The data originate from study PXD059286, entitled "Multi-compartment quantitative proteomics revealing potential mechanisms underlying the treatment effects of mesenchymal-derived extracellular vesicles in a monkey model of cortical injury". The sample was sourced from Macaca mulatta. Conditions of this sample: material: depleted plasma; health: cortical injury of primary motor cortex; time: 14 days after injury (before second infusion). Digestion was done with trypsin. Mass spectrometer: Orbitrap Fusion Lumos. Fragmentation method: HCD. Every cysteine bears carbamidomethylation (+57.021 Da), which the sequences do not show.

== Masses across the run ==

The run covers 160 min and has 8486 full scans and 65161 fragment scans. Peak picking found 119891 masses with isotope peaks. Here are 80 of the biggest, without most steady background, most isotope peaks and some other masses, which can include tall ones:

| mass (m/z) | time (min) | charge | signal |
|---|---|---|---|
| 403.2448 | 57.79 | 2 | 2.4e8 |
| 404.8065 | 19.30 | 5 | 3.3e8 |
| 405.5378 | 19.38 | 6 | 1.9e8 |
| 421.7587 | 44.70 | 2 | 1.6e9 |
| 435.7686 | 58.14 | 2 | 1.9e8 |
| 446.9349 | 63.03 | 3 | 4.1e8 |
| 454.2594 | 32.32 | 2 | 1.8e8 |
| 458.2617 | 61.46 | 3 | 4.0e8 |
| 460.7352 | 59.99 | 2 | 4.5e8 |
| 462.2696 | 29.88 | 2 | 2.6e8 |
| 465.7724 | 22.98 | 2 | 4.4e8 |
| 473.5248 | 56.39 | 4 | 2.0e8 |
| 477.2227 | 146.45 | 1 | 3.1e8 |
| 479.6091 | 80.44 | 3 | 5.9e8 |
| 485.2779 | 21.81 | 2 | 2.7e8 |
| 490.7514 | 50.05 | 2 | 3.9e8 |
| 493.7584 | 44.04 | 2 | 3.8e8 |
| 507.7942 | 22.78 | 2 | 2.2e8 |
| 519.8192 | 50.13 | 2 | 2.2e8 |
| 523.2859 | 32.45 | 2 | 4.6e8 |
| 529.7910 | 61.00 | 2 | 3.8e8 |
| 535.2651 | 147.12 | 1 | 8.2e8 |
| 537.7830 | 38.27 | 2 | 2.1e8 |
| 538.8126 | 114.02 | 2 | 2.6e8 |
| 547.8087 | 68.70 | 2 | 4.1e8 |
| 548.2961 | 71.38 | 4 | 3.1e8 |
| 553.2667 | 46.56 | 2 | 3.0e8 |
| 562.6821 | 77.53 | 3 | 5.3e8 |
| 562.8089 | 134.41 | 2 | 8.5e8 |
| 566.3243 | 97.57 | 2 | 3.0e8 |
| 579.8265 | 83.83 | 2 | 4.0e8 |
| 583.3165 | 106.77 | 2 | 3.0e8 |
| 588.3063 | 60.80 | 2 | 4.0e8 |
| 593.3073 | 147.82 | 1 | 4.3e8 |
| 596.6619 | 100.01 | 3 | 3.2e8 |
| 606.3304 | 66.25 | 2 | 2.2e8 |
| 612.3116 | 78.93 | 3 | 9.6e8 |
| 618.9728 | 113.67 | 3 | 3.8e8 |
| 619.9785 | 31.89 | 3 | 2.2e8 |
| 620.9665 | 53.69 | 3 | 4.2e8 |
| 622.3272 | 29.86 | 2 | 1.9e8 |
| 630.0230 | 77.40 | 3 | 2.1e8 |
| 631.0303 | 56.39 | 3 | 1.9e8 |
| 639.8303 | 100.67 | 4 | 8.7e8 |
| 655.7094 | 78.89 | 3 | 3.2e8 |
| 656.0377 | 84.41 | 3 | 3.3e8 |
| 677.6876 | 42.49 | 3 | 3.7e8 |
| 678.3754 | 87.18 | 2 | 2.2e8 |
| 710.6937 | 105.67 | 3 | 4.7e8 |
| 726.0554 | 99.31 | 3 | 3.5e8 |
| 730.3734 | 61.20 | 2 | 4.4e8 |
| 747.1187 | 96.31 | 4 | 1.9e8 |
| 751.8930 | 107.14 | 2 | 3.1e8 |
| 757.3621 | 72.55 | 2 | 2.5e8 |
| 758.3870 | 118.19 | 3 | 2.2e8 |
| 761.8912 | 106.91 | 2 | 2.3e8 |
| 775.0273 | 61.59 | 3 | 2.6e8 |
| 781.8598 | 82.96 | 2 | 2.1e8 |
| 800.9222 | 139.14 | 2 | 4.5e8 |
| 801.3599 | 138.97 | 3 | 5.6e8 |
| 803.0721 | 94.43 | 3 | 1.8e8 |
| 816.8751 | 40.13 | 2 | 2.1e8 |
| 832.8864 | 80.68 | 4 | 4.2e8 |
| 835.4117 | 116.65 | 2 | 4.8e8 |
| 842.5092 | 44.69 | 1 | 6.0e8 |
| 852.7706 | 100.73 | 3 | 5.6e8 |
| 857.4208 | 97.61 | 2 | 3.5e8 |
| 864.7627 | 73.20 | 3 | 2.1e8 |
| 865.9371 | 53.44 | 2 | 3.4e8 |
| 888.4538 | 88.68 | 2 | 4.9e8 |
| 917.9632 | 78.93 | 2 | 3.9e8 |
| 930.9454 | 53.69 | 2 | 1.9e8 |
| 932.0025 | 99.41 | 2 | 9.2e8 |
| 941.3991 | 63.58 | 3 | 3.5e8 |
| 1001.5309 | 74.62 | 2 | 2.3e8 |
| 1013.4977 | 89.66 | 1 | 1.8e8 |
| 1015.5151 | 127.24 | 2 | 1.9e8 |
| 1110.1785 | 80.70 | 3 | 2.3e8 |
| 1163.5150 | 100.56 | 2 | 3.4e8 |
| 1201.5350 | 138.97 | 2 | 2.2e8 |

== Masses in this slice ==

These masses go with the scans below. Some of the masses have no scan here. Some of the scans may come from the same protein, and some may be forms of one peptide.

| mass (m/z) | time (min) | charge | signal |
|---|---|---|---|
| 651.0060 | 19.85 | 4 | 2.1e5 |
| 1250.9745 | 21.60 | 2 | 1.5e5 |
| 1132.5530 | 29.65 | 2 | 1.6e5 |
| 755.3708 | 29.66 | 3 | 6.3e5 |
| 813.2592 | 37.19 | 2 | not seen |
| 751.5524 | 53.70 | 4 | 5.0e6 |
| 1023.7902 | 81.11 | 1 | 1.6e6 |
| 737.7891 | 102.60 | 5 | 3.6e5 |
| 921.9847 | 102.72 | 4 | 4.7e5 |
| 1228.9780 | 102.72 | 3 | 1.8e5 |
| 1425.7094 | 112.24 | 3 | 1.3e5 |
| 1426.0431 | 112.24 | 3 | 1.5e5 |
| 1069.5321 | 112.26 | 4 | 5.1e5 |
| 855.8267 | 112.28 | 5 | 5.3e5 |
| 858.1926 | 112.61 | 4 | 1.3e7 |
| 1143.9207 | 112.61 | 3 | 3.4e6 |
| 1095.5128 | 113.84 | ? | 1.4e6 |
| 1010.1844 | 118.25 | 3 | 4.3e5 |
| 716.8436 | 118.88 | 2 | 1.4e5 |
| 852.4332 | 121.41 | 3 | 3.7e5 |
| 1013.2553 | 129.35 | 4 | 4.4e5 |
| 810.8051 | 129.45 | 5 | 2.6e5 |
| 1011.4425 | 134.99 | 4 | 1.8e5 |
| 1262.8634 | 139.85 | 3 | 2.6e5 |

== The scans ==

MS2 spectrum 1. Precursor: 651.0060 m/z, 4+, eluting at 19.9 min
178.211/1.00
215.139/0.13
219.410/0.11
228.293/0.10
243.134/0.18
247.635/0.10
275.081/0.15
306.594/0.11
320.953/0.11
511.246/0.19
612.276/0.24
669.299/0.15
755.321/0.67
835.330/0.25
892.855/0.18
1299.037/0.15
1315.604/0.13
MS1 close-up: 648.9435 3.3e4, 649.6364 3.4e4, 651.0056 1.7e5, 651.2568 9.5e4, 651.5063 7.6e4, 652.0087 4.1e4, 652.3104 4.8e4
Peptide matches:
#1 LECNGENDCGDNSDERDCGRTK, 90%
Source protein: Complement component C6 (C6, F7HG52)
Annotated peaks:
m/z 215.139: a2
m/z 243.134: b2
m/z 275.081: int CN
m/z 511.246: y8 2+
m/z 612.276: y10 2+
m/z 669.299: y11 2+
m/z 755.321: y13 2+
m/z 835.330: y14 2+
m/z 892.855: y15 2+

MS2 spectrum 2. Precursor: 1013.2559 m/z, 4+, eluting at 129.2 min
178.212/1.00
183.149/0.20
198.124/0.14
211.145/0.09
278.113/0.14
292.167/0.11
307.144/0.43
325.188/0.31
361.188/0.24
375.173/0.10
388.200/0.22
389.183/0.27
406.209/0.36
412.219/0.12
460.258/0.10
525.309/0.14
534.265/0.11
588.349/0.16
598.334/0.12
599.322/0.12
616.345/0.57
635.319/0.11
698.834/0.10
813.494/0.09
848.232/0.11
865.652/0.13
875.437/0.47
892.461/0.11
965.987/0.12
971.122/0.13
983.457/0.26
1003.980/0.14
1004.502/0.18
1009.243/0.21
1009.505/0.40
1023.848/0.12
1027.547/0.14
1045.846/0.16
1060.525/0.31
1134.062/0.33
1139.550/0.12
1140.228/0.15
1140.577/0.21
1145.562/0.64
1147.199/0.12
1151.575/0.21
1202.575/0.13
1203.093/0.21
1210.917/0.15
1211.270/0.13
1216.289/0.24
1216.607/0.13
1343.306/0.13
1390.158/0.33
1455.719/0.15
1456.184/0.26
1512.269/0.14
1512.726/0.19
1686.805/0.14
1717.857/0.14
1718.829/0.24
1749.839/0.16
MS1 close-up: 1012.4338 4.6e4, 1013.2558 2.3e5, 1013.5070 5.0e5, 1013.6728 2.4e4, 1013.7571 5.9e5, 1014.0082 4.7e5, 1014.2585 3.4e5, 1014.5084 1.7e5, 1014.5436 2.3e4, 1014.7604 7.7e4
Peptide matches:
#1 KYNPIPSVQLMGNGFHFLAGEPRGEVLDNSFTGGICK, 90%
Source protein: Complement component C6 (C6, F7HG52)
Annotated peaks:
m/z 183.149: int PI-CO
m/z 211.145: int PI
m/z 278.113: int YN
m/z 292.167: b2
m/z 307.144: y2
m/z 325.188: int NPI
m/z 388.200: b3-H2O
m/z 389.183: b3-NH3
m/z 406.209: b3
m/z 412.219: int PSVQ
m/z 534.265: y5
m/z 588.349: a5
m/z 598.334: b5-H2O
m/z 599.322: b5-NH3
m/z 616.345: b5
m/z 635.319: y6
m/z 875.437: y16 2+
m/z 892.461: b16 2+
m/z 965.987: b17 2+
m/z 983.457: y9
m/z 1003.980: y19 2+
m/z 1027.547: b9
m/z 1060.525: y20 2+
m/z 1134.062: y21 2+
m/z 1145.562: y32 3+
m/z 1202.575: y22 2+
m/z 1210.917: b34 3+
m/z 1390.158: y26 2+
m/z 1717.857: y32 2+
m/z 1749.839: y16

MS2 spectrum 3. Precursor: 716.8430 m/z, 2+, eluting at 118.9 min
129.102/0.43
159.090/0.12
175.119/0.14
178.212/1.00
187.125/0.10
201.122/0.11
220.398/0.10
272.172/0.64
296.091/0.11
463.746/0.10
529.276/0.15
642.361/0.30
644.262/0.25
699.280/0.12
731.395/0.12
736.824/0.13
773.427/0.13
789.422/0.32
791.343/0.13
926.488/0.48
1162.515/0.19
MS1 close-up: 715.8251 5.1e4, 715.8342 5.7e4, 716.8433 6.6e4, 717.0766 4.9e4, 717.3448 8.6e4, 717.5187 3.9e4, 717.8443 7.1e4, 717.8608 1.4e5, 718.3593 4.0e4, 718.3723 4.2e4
Peptide matches:
#1 MGNGFHFLAGEPR, 99%
Source protein: Complement component C6 (C6, F7HG52)
Annotated peaks:
m/z 175.119: y1
m/z 272.172: y2
m/z 463.746: y8 2+
m/z 529.276: y5
m/z 642.361: y6
m/z 644.262: b6
m/z 789.422: y7
m/z 791.343: b7
m/z 926.488: y8

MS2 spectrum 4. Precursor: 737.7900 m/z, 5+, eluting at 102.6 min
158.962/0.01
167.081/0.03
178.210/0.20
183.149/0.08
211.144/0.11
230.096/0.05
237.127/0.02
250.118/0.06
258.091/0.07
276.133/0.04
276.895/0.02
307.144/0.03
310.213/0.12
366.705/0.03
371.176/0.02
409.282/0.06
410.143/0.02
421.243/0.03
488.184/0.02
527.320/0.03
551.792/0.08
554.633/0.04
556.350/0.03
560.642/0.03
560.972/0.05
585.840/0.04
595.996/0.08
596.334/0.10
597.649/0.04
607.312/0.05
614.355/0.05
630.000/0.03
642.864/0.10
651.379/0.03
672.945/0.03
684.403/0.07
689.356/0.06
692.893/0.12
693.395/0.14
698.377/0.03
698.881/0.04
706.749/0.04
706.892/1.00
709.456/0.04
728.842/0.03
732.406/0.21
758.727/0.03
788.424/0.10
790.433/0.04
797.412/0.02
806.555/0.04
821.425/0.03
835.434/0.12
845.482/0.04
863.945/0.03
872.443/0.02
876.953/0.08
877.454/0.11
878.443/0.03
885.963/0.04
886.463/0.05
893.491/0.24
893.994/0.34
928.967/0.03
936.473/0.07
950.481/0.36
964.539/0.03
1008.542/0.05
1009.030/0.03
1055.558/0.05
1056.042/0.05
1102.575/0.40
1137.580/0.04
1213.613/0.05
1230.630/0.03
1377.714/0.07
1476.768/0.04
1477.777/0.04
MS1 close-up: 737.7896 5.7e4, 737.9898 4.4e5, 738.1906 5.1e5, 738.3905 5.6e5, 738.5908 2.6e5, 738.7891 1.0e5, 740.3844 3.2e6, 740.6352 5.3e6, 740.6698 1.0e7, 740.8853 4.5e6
Peptide matches:
#1 VRSVLRPSQFGGQPCTEPLVVFQPCIPSKLCK, 90%
Source protein: Complement component C6 (C6, F7HG52)
Annotated peaks:
m/z 183.149: int PL-CO
m/z 211.144: int PL
m/z 230.096: int PC-CO
m/z 258.091: int PC
m/z 276.133: int QF
m/z 307.144: y2
m/z 310.213: int PLV
m/z 366.705: y6 2+
m/z 371.176: int PCI
m/z 409.282: int PLVV
m/z 488.184: int PCTE
m/z 551.792: y9 2+
m/z 556.350: int PLVVF
m/z 585.840: b10 2+
m/z 595.996: y15 3+
m/z 596.334: y15 3+ M+1
m/z 607.312: y10-NH3 2+
m/z 614.355: b11 2+
m/z 642.864: b12 2+
m/z 689.356: y11 2+
m/z 698.377: b13-NH3 2+
m/z 698.881: b13-NH3 2+ M+1
m/z 706.892: b13 2+
m/z 732.406: y6
m/z 788.424: y13 2+
m/z 835.434: b15 2+
m/z 845.482: y7
m/z 876.953: b16-H2O 2+
m/z 877.454: b16-NH3 2+
m/z 885.963: b16 2+
m/z 886.463: b16 2+ M+1
m/z 893.491: y15 2+
m/z 893.994: y15 2+ M+1
m/z 950.481: b17 2+
m/z 1008.542: y17 2+
m/z 1055.558: b19 2+
m/z 1102.575: y9
m/z 1213.613: y10-NH3
m/z 1230.630: y10
m/z 1377.714: y11
m/z 1476.768: y12
m/z 1477.777: y12 M+1

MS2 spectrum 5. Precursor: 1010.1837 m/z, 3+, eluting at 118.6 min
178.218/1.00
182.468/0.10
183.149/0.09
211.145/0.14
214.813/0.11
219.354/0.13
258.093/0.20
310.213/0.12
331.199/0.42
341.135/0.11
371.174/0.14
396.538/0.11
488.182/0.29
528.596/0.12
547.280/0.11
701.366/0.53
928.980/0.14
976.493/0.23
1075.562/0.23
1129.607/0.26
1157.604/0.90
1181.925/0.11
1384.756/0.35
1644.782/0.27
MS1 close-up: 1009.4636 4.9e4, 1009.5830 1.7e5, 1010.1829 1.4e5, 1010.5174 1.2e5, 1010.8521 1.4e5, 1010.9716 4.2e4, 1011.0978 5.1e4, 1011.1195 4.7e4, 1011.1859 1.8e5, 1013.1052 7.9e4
Peptide matches:
#1 SVLRPSQFGGQPCTEPLVVFQPCIPSK, 60%
Source protein: Complement component C6 (C6, F7HG52), if the peptide is right
Annotated peaks:
m/z 183.149: int PL-CO
m/z 211.145: int PL
m/z 258.093: int PC
m/z 310.213: int PLV
m/z 331.199: y3
m/z 371.174: int PCI
m/z 488.182: int PCTE
m/z 701.366: y6
m/z 976.493: y8
m/z 1075.562: y9
m/z 1129.607: a11
m/z 1157.604: b11
m/z 1384.756: y12
m/z 1644.782: b15

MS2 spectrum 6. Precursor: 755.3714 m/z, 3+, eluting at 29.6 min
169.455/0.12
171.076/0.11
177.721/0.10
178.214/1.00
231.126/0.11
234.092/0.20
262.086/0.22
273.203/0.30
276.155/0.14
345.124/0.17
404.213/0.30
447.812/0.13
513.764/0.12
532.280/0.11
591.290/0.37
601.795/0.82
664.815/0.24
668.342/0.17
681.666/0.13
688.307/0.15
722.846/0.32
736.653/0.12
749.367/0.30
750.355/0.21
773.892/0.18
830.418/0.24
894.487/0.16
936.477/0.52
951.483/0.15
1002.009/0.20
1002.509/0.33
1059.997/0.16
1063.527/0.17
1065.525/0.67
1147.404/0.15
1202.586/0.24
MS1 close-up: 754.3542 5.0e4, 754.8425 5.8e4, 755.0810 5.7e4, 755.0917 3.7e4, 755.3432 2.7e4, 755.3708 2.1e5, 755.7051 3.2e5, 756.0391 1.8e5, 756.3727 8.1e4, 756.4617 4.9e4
Peptide matches:
#1 CTTNKLSEKHEGSFLQGAEK, 99%
Source protein: Complement component C6 (C6, F7HG52)
Annotated peaks:
m/z 234.092: a2
m/z 262.086: b2
m/z 276.155: y2
m/z 345.124: b3-H2O
m/z 404.213: y4
m/z 532.280: y5
m/z 591.290: b10-H2O 2+
m/z 601.795: y11 2+
m/z 664.815: b11 2+
m/z 668.342: y18 3+
m/z 749.367: precursor-H2O 3+
m/z 773.892: y14 2+
m/z 830.418: y15 2+
m/z 936.477: y9
m/z 951.483: y17 2+
m/z 1002.009: y18 2+
m/z 1002.509: y18 2+ M+1
m/z 1065.525: y10
m/z 1202.586: y11

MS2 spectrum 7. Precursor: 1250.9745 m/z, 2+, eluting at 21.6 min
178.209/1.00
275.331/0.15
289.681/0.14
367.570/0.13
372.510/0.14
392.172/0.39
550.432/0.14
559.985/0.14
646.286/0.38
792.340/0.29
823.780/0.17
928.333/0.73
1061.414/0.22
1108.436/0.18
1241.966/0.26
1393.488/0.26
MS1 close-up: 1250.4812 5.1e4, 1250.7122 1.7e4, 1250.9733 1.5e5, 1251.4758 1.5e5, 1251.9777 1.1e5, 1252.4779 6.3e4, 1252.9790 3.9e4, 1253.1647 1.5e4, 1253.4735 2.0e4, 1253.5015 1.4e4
Peptide matches:
#1 KLECN(deam)GENDCGDNSDERDCGR, 90%
Source protein: Complement component C6 (C6, F7HG52)
Annotated peaks:
m/z 392.172: y3
m/z 646.286: b5
m/z 792.340: y6
m/z 928.333: y16 2+
m/z 1061.414: b9
m/z 1108.436: y9
m/z 1241.966: precursor-H2O 2+
m/z 1393.488: b12

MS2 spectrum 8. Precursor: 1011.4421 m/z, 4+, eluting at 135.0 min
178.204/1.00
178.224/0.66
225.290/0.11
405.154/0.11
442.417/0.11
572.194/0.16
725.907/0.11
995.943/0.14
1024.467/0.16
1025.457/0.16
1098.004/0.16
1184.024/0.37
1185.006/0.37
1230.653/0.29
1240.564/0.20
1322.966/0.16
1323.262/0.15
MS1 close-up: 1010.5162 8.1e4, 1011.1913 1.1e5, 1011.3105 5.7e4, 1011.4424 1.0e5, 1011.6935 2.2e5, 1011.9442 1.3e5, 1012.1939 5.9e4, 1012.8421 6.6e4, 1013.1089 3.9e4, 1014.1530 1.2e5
Peptide matches:
#1 ECNWQSCPINCLLGDFGPWSDCDPCVEKQSKVR picked at isotope +1, 60%
Source protein: Complement component C6 (C6, F7HG52), if the peptide is right
Annotated peaks:
m/z 572.194: b4-H2O
m/z 995.943: y16 2+
m/z 1024.467: y17 2+
m/z 1098.004: y18 2+
m/z 1184.024: y20 2+
m/z 1230.653: y10
m/z 1240.564: y21 2+

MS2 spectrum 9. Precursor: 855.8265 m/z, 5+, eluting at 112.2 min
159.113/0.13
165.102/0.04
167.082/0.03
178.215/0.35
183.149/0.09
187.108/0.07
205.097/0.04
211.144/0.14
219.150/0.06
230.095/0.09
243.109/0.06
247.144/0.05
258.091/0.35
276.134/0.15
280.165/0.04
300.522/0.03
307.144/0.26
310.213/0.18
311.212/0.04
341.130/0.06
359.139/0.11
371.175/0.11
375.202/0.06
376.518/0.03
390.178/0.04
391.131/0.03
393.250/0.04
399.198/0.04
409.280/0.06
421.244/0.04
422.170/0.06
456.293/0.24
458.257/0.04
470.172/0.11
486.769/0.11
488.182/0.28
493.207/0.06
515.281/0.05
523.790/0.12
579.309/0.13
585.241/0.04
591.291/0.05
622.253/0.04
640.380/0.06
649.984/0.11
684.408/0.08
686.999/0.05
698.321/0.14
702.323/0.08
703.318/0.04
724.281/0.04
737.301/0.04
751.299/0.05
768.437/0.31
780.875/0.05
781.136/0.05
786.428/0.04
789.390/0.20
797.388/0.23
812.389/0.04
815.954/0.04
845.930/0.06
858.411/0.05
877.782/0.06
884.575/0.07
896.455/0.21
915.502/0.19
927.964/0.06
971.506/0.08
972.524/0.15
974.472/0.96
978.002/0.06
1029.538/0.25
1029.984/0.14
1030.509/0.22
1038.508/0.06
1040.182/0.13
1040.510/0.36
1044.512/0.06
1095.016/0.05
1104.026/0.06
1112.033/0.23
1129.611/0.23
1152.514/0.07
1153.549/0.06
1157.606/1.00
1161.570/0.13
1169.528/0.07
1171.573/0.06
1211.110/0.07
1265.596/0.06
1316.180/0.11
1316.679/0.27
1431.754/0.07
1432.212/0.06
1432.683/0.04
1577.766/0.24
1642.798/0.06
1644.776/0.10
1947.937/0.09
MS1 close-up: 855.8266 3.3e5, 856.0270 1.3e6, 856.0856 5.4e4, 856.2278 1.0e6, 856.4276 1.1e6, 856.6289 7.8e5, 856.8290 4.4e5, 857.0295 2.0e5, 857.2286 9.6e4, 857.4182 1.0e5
Peptide matches:
#1 SVLRPSQFGGQPCTEPLVVFQPCIPSKLCKIEEADCK, 99%
Source protein: Complement component C6 (C6, F7HG52)
Annotated peaks:
m/z 159.113: a2
m/z 183.149: int PL-CO
m/z 187.108: b2
m/z 205.097: int FG
m/z 211.144: int PL
m/z 219.150: int VF-CO
m/z 230.095: int PC-CO
m/z 243.109: int GGQ
m/z 247.144: int VF
m/z 258.091: int PC
m/z 276.134: int QF
m/z 307.144: y2
m/z 310.213: int PLV
m/z 341.130: int PCT-H2O
m/z 359.139: int PCT
m/z 371.175: int PCI
m/z 375.202: int VFQ
m/z 390.178: int QFGG
m/z 391.131: int CTE
m/z 409.280: int PLVV
m/z 422.170: y3
m/z 456.293: b4
m/z 458.257: b8 2+
m/z 486.769: b9 2+
m/z 488.182: int PCTE
m/z 493.207: y4
m/z 515.281: b10 2+
m/z 579.309: b11 2+
m/z 622.253: y5
m/z 640.380: b6
m/z 649.984: y16 3+
m/z 684.408: int PLVVFQ
m/z 698.321: int PCTEPL
m/z 751.299: y6
m/z 768.437: b7
m/z 780.875: y13-NH3 2+
m/z 789.390: y13 2+
m/z 845.930: y14 2+
m/z 877.782: y22 3+
m/z 915.502: b8
m/z 927.964: b17 2+
m/z 972.524: b9
m/z 974.472: y16 2+
m/z 1029.538: b10
m/z 1029.984: y17-NH3 2+
m/z 1038.508: y17 2+
m/z 1040.182: y26 3+
m/z 1040.510: y26 3+ M+1
m/z 1112.033: y18 2+
m/z 1129.611: a11
m/z 1152.514: y9
m/z 1157.606: b11
m/z 1161.570: y19 2+
m/z 1211.110: y20 2+
m/z 1265.596: y10
m/z 1316.180: y22 2+
m/z 1316.679: y22 2+ M+1
m/z 1577.766: y13
m/z 1644.776: b15
m/z 1947.937: y16

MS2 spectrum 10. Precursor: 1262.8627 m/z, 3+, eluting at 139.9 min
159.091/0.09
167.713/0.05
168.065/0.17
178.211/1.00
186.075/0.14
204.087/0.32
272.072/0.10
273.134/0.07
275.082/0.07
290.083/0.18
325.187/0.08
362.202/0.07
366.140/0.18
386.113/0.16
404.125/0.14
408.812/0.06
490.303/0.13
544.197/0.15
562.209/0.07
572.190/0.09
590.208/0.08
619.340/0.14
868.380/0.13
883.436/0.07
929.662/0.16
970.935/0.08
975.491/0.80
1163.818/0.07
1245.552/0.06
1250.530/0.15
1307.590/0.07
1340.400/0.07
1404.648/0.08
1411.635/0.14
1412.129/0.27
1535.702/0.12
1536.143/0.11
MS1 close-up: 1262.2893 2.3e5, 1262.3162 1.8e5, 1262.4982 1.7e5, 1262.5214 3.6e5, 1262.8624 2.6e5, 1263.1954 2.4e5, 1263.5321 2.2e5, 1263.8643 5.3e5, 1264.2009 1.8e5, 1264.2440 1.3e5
Peptide matches:
#1 ECNWQSCPINCLLGDFGPWSDCDPCVEKQSK, 90%
Source protein: Complement component C6 (C6, F7HG52)
Annotated peaks:
m/z 159.091: imm(W)
m/z 272.072: b2-H2O
m/z 275.082: int CN
m/z 290.083: b2
m/z 325.187: int PIN
m/z 362.202: y3
m/z 386.113: b3-H2O
m/z 404.125: b3
m/z 490.303: y4
m/z 562.209: a4
m/z 572.190: b4-H2O
m/z 590.208: b4
m/z 619.340: y5
m/z 868.380: y14 2+
m/z 975.491: y8
m/z 1250.530: y10
m/z 1411.635: y24 2+
m/z 1412.129: y24 2+ M+1

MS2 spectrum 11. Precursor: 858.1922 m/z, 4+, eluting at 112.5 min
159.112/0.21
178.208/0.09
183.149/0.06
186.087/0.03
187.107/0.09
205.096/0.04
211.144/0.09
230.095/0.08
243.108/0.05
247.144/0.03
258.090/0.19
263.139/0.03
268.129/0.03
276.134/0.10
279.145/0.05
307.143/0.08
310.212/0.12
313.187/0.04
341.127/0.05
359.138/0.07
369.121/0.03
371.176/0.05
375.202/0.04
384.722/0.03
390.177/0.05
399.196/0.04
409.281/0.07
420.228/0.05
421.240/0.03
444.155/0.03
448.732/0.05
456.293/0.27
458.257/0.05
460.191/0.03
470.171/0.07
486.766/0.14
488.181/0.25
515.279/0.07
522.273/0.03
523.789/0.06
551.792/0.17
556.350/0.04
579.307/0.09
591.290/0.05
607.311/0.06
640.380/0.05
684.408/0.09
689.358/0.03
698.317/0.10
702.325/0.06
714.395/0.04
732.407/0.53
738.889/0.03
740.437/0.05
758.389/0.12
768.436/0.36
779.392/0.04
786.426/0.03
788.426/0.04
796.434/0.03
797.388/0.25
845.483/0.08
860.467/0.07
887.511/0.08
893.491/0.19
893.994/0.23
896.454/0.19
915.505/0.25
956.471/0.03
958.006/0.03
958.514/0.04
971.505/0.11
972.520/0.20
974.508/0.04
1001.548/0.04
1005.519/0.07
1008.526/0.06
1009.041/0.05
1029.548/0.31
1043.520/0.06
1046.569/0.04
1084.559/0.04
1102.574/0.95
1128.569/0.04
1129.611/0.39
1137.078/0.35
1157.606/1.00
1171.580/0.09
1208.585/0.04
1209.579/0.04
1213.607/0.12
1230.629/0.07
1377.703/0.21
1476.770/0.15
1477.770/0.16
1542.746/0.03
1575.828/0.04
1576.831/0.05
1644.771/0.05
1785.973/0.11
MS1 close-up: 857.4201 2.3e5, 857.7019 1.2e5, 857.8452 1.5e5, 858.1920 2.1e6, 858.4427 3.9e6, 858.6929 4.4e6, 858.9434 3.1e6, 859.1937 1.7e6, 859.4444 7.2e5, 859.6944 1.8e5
Against scan 4, the neutral mass is about 255.17 Da lighter. Recurring here: scan 4's y9, y9 2+, y10, y11, y11 2+, y12, y13 2+ and y15 2+. Moved by the same mass, divided by the ion's charge: scan 4's b10 2+ to 458.257 (b8 2+ here), b11 2+ to 486.766 (b9 2+ here), b12 2+ to 515.279 (b10 2+ here), b13 2+ to 579.307 (b11 2+ here).
Peptide matches:
#1 SVLRPSQFGGQPCTEPLVVFQPCIPSKLCK, 99%
Source protein: Complement component C6 (C6, F7HG52)
Annotated peaks:
m/z 159.112: a2
m/z 183.149: int PL-CO
m/z 186.087: int GQ
m/z 187.107: b2
m/z 205.096: int FG
m/z 211.144: int PL
m/z 230.095: int PC-CO
m/z 243.108: int GGQ
m/z 247.144: int VF
m/z 258.090: int PC
m/z 276.134: int QF
m/z 307.143: y2
m/z 310.212: int PLV
m/z 313.187: int PSK
m/z 341.127: int PCT-H2O
m/z 359.138: int PCT
m/z 371.176: int PCI
m/z 375.202: int VFQ
m/z 384.722: b7 2+
m/z 390.177: int QFGG
m/z 409.281: int PLVV
m/z 420.228: y3
m/z 456.293: b4
m/z 458.257: b8 2+
m/z 486.766: b9 2+
m/z 488.181: int PCTE
m/z 515.279: b10 2+
m/z 551.792: y9 2+
m/z 556.350: int PLVVF
m/z 579.307: b11 2+
m/z 607.311: y10-NH3 2+
m/z 640.380: b6
m/z 684.408: int PLVVFQ
m/z 689.358: y11 2+
m/z 698.317: int PCTEPL
m/z 714.395: y6-H2O
m/z 732.407: y6
m/z 738.889: y12 2+
m/z 740.437: a7
m/z 758.389: y19 3+
m/z 768.436: b7
m/z 788.426: y13 2+
m/z 845.483: y7
m/z 887.511: a8
m/z 893.491: y15 2+
m/z 893.994: y15 2+ M+1
m/z 915.505: b8
m/z 958.006: y16 2+
m/z 958.514: y16 2+ M+1
m/z 972.520: b9
m/z 1001.548: a10
m/z 1005.519: y8
m/z 1029.548: b10
m/z 1084.559: y9-H2O
m/z 1102.574: y9
m/z 1128.569: y19-NH3 2+
m/z 1129.611: a11
m/z 1137.078: y19 2+
m/z 1157.606: b11
m/z 1213.607: y10-NH3
m/z 1230.629: y10
m/z 1377.703: y11
m/z 1476.770: y12
m/z 1477.770: y12 M+1
m/z 1575.828: y13
m/z 1576.831: y13 M+1
m/z 1644.771: b15
m/z 1785.973: y15

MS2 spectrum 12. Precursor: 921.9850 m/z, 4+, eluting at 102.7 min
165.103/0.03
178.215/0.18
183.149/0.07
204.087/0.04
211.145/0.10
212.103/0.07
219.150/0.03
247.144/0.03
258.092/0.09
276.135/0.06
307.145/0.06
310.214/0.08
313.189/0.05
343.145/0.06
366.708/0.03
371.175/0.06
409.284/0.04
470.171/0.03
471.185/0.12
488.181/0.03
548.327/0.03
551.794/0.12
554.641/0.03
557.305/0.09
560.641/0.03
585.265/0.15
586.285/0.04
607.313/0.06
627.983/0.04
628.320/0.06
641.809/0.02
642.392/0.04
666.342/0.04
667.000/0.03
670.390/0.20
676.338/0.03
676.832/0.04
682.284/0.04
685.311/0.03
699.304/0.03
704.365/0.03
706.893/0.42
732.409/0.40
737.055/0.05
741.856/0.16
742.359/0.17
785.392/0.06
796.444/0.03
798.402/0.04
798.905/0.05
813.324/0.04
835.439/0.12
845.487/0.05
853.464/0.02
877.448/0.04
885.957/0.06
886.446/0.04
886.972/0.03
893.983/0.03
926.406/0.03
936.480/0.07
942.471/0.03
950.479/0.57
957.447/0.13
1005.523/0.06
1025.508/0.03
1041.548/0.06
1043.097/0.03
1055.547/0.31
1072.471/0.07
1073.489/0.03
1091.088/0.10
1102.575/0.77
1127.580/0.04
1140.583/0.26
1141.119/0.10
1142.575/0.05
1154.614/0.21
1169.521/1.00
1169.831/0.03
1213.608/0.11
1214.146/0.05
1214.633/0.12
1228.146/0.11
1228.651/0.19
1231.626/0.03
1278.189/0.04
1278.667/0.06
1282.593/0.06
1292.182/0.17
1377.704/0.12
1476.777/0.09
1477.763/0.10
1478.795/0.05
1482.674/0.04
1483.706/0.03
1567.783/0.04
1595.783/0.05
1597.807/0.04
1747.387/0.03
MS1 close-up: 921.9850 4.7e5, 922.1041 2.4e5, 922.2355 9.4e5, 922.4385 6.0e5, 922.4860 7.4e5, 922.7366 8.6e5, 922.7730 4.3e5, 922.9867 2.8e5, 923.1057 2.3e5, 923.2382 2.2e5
Same neutral mass as scan 4, in a different charge state and at about the same time. Recurring here: that scan's y2, y6, y6 2+, y7, y9, y9 2+, y11 and y12.
Peptide matches:
#1 VRSVLRPSQFGGQPCTEPLVVFQPCIPSKLCK, 90%
Source protein: Complement component C6 (C6, F7HG52)
Annotated peaks:
m/z 183.149: int PL-CO
m/z 211.145: int PL
m/z 219.150: int VF-CO
m/z 247.144: int VF
m/z 258.092: int PC
m/z 276.135: int QF
m/z 307.145: y2
m/z 310.214: int PLV
m/z 313.189: int PSK
m/z 366.708: y6 2+
m/z 371.175: int PCI
m/z 409.284: int PLVV
m/z 488.181: int PCTE
m/z 548.327: y4
m/z 551.794: y9 2+
m/z 607.313: y10-NH3 2+
m/z 666.342: b18 3+
m/z 706.893: b13 2+
m/z 732.409: y6
m/z 737.055: b20 3+
m/z 835.439: b15 2+
m/z 845.487: y7
m/z 877.448: b16-NH3 2+
m/z 885.957: b16 2+
m/z 950.479: b17 2+
m/z 1005.523: y8
m/z 1055.547: b19 2+
m/z 1102.575: y9
m/z 1154.614: b21 2+
m/z 1213.608: y10-NH3
m/z 1228.146: b22 2+
m/z 1228.651: b22 2+ M+1
m/z 1292.182: b23 2+
m/z 1377.704: y11
m/z 1476.777: y12

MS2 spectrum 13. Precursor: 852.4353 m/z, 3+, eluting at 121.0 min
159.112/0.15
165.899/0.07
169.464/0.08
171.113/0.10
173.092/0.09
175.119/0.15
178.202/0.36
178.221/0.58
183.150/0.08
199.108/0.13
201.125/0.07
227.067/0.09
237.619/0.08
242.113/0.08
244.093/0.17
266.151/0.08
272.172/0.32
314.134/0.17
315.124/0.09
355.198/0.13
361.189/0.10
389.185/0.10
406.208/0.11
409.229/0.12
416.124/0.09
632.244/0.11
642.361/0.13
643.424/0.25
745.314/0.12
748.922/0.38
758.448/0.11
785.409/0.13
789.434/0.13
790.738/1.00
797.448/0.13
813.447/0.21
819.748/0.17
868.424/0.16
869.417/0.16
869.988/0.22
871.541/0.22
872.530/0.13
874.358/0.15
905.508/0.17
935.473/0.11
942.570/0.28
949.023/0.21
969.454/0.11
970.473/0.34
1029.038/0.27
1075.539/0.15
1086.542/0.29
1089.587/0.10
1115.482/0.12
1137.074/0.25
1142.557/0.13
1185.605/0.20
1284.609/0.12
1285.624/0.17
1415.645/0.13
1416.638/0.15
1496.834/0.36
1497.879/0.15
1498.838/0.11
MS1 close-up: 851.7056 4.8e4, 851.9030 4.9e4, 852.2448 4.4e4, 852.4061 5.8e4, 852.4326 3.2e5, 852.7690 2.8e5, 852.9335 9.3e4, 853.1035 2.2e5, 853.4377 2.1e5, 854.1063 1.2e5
Peptide matches:
#1 KYNPIPSVQLMGN(-nh3)GFHFLAGEPR, 35%
Source protein: Complement component C6 (C6, F7HG52), if the peptide is right
Annotated peaks:
m/z 175.119: y1
m/z 272.172: y2
m/z 389.185: b3-NH3
m/z 406.208: b3
m/z 642.361: y6
m/z 789.434: y7
m/z 869.417: y16-H2O 2+
m/z 970.473: y18 2+
m/z 1075.539: y20 2+
m/z 1142.557: b21 2+
m/z 1284.609: y12
m/z 1285.624: y12 M+1
m/z 1415.645: y13
m/z 1416.638: y13 M+1

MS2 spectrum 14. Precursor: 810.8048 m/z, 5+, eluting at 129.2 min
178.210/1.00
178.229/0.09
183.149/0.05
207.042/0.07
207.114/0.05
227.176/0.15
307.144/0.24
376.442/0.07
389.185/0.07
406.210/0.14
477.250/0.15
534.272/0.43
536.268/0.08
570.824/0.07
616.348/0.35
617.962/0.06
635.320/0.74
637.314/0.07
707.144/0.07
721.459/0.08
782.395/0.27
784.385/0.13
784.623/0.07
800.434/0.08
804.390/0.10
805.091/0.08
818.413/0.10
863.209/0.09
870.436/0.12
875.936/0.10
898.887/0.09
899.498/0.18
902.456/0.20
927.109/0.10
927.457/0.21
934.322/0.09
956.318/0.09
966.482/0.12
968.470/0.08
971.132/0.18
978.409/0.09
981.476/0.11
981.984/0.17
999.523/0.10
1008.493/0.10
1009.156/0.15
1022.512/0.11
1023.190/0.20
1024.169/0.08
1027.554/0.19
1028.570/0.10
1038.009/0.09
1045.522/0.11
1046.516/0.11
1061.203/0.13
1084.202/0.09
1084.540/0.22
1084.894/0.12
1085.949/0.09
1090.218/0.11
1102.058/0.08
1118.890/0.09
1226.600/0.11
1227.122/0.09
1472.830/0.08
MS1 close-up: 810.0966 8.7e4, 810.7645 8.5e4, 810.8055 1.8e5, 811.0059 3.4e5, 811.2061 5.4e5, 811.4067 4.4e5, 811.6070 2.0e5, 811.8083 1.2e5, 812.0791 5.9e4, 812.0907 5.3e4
Same neutral mass as scan 2, in a different charge state and at about the same time. Recurring here: scan 2's b3, b5, b9, y2, y5 and y6.
Peptide matches:
#1 KYNPIPSVQLMGNGFHFLAGEPRGEVLDNSFTGGICK, 90%
Source protein: Complement component C6 (C6, F7HG52)
Annotated peaks:
m/z 307.144: y2
m/z 389.185: b3-NH3
m/z 406.210: b3
m/z 477.250: y4
m/z 534.272: y5
m/z 570.824: b10 2+
m/z 616.348: b5
m/z 635.320: y6
m/z 782.395: y7
m/z 800.434: b7
m/z 899.498: b8
m/z 927.109: y26 3+
m/z 968.470: y18 2+
m/z 1008.493: y28 3+
m/z 1023.190: b28 3+
m/z 1027.554: b9
m/z 1061.203: b29 3+
m/z 1084.202: y30 3+
m/z 1084.540: y30 3+ M+1
m/z 1090.218: b30 3+

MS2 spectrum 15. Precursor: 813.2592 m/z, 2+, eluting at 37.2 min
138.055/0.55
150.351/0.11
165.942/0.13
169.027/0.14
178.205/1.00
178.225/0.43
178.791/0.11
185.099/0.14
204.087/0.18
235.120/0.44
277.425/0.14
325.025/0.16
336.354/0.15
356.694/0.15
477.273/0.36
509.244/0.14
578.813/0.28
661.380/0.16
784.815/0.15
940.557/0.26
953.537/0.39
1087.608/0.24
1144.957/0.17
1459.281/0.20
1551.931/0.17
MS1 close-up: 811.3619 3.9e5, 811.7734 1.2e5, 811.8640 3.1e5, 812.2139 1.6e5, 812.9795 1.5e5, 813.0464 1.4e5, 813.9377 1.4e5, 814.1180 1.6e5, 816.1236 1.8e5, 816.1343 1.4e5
Peptide matches: unassigned

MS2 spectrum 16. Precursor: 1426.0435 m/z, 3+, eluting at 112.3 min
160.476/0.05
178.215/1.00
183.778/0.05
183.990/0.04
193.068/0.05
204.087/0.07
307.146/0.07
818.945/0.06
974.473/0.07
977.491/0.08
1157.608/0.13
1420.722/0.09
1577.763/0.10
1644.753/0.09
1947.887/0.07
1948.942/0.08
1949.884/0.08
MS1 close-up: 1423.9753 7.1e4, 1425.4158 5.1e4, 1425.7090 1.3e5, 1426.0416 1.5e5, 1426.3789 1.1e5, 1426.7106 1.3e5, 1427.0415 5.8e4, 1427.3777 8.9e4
Peptide matches:
#1 SVLRPSQFGGQPCTEPLVVFQPCIPSKLCKIEEADCK picked at isotope +1, 60%
Source protein: Complement component C6 (C6, F7HG52), if the peptide is right
Annotated peaks:
m/z 307.146: y2
m/z 974.473: y16 2+
m/z 977.491: b18 2+
m/z 1157.608: b11
m/z 1577.763: y13
m/z 1644.753: b15

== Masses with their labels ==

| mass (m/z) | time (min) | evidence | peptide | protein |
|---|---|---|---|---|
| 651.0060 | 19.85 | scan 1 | LECNGENDCGDNSDERDCGRTK | Complement component C6 (F7HG52) |
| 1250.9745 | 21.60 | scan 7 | KLECN(deam)GENDCGDNSDERDCGR | Complement component C6 (F7HG52) |
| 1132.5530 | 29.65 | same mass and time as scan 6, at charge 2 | CTTNKLSEKHEGSFLQGAEK | Complement component C6 (F7HG52) |
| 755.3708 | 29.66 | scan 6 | CTTNKLSEKHEGSFLQGAEK | Complement component C6 (F7HG52) |
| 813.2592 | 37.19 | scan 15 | no label | - |
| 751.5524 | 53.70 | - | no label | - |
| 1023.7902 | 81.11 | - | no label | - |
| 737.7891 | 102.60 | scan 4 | VRSVLRPSQFGGQPCTEPLVVFQPCIPSKLCK | Complement component C6 (F7HG52) |
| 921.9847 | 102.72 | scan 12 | VRSVLRPSQFGGQPCTEPLVVFQPCIPSKLCK | Complement component C6 (F7HG52) |
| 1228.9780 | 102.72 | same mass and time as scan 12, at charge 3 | VRSVLRPSQFGGQPCTEPLVVFQPCIPSKLCK | Complement component C6 (F7HG52) |
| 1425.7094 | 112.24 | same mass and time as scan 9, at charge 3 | SVLRPSQFGGQPCTEPLVVFQPCIPSKLCKIEEADCK | Complement component C6 (F7HG52) |
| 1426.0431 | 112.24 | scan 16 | SVLRPSQFGGQPCTEPLVVFQPCIPSKLCKIEEADCK picked at isotope +1 (uncertain) | Complement component C6 (F7HG52), if the peptide is right |
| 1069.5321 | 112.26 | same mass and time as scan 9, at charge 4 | SVLRPSQFGGQPCTEPLVVFQPCIPSKLCKIEEADCK | Complement component C6 (F7HG52) |
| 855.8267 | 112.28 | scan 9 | SVLRPSQFGGQPCTEPLVVFQPCIPSKLCKIEEADCK | Complement component C6 (F7HG52) |
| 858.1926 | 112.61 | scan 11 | SVLRPSQFGGQPCTEPLVVFQPCIPSKLCK | Complement component C6 (F7HG52) |
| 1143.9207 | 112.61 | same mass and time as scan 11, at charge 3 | SVLRPSQFGGQPCTEPLVVFQPCIPSKLCK | Complement component C6 (F7HG52) |
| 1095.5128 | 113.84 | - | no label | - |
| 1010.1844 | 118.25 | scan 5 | SVLRPSQFGGQPCTEPLVVFQPCIPSK (uncertain) | Complement component C6 (F7HG52), if the peptide is right |
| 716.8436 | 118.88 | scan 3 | MGNGFHFLAGEPR | Complement component C6 (F7HG52) |
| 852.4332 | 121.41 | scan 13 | KYNPIPSVQLMGN(-nh3)GFHFLAGEPR (only a guess) | Complement component C6 (F7HG52), if the peptide is right |
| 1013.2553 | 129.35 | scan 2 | KYNPIPSVQLMGNGFHFLAGEPRGEVLDNSFTGGICK | Complement component C6 (F7HG52) |
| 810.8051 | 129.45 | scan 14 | KYNPIPSVQLMGNGFHFLAGEPRGEVLDNSFTGGICK | Complement component C6 (F7HG52) |
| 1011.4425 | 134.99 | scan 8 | ECNWQSCPINCLLGDFGPWSDCDPCVEKQSKVR picked at isotope +1 (uncertain) | Complement component C6 (F7HG52), if the peptide is right |
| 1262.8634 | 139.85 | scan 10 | ECNWQSCPINCLLGDFGPWSDCDPCVEKQSK | Complement component C6 (F7HG52) |

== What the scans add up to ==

- Scans 1, 2, 3, 4, 6, 7, 9, 10, 11, 12 and 14: 9 peptides of Complement component C6 (C6, F7HG52). These scans cover residues 100-169, 183-205, 211-247 and 448-467 of its 962 residues. Scans 5, 8, 13 and 16 may belong here too.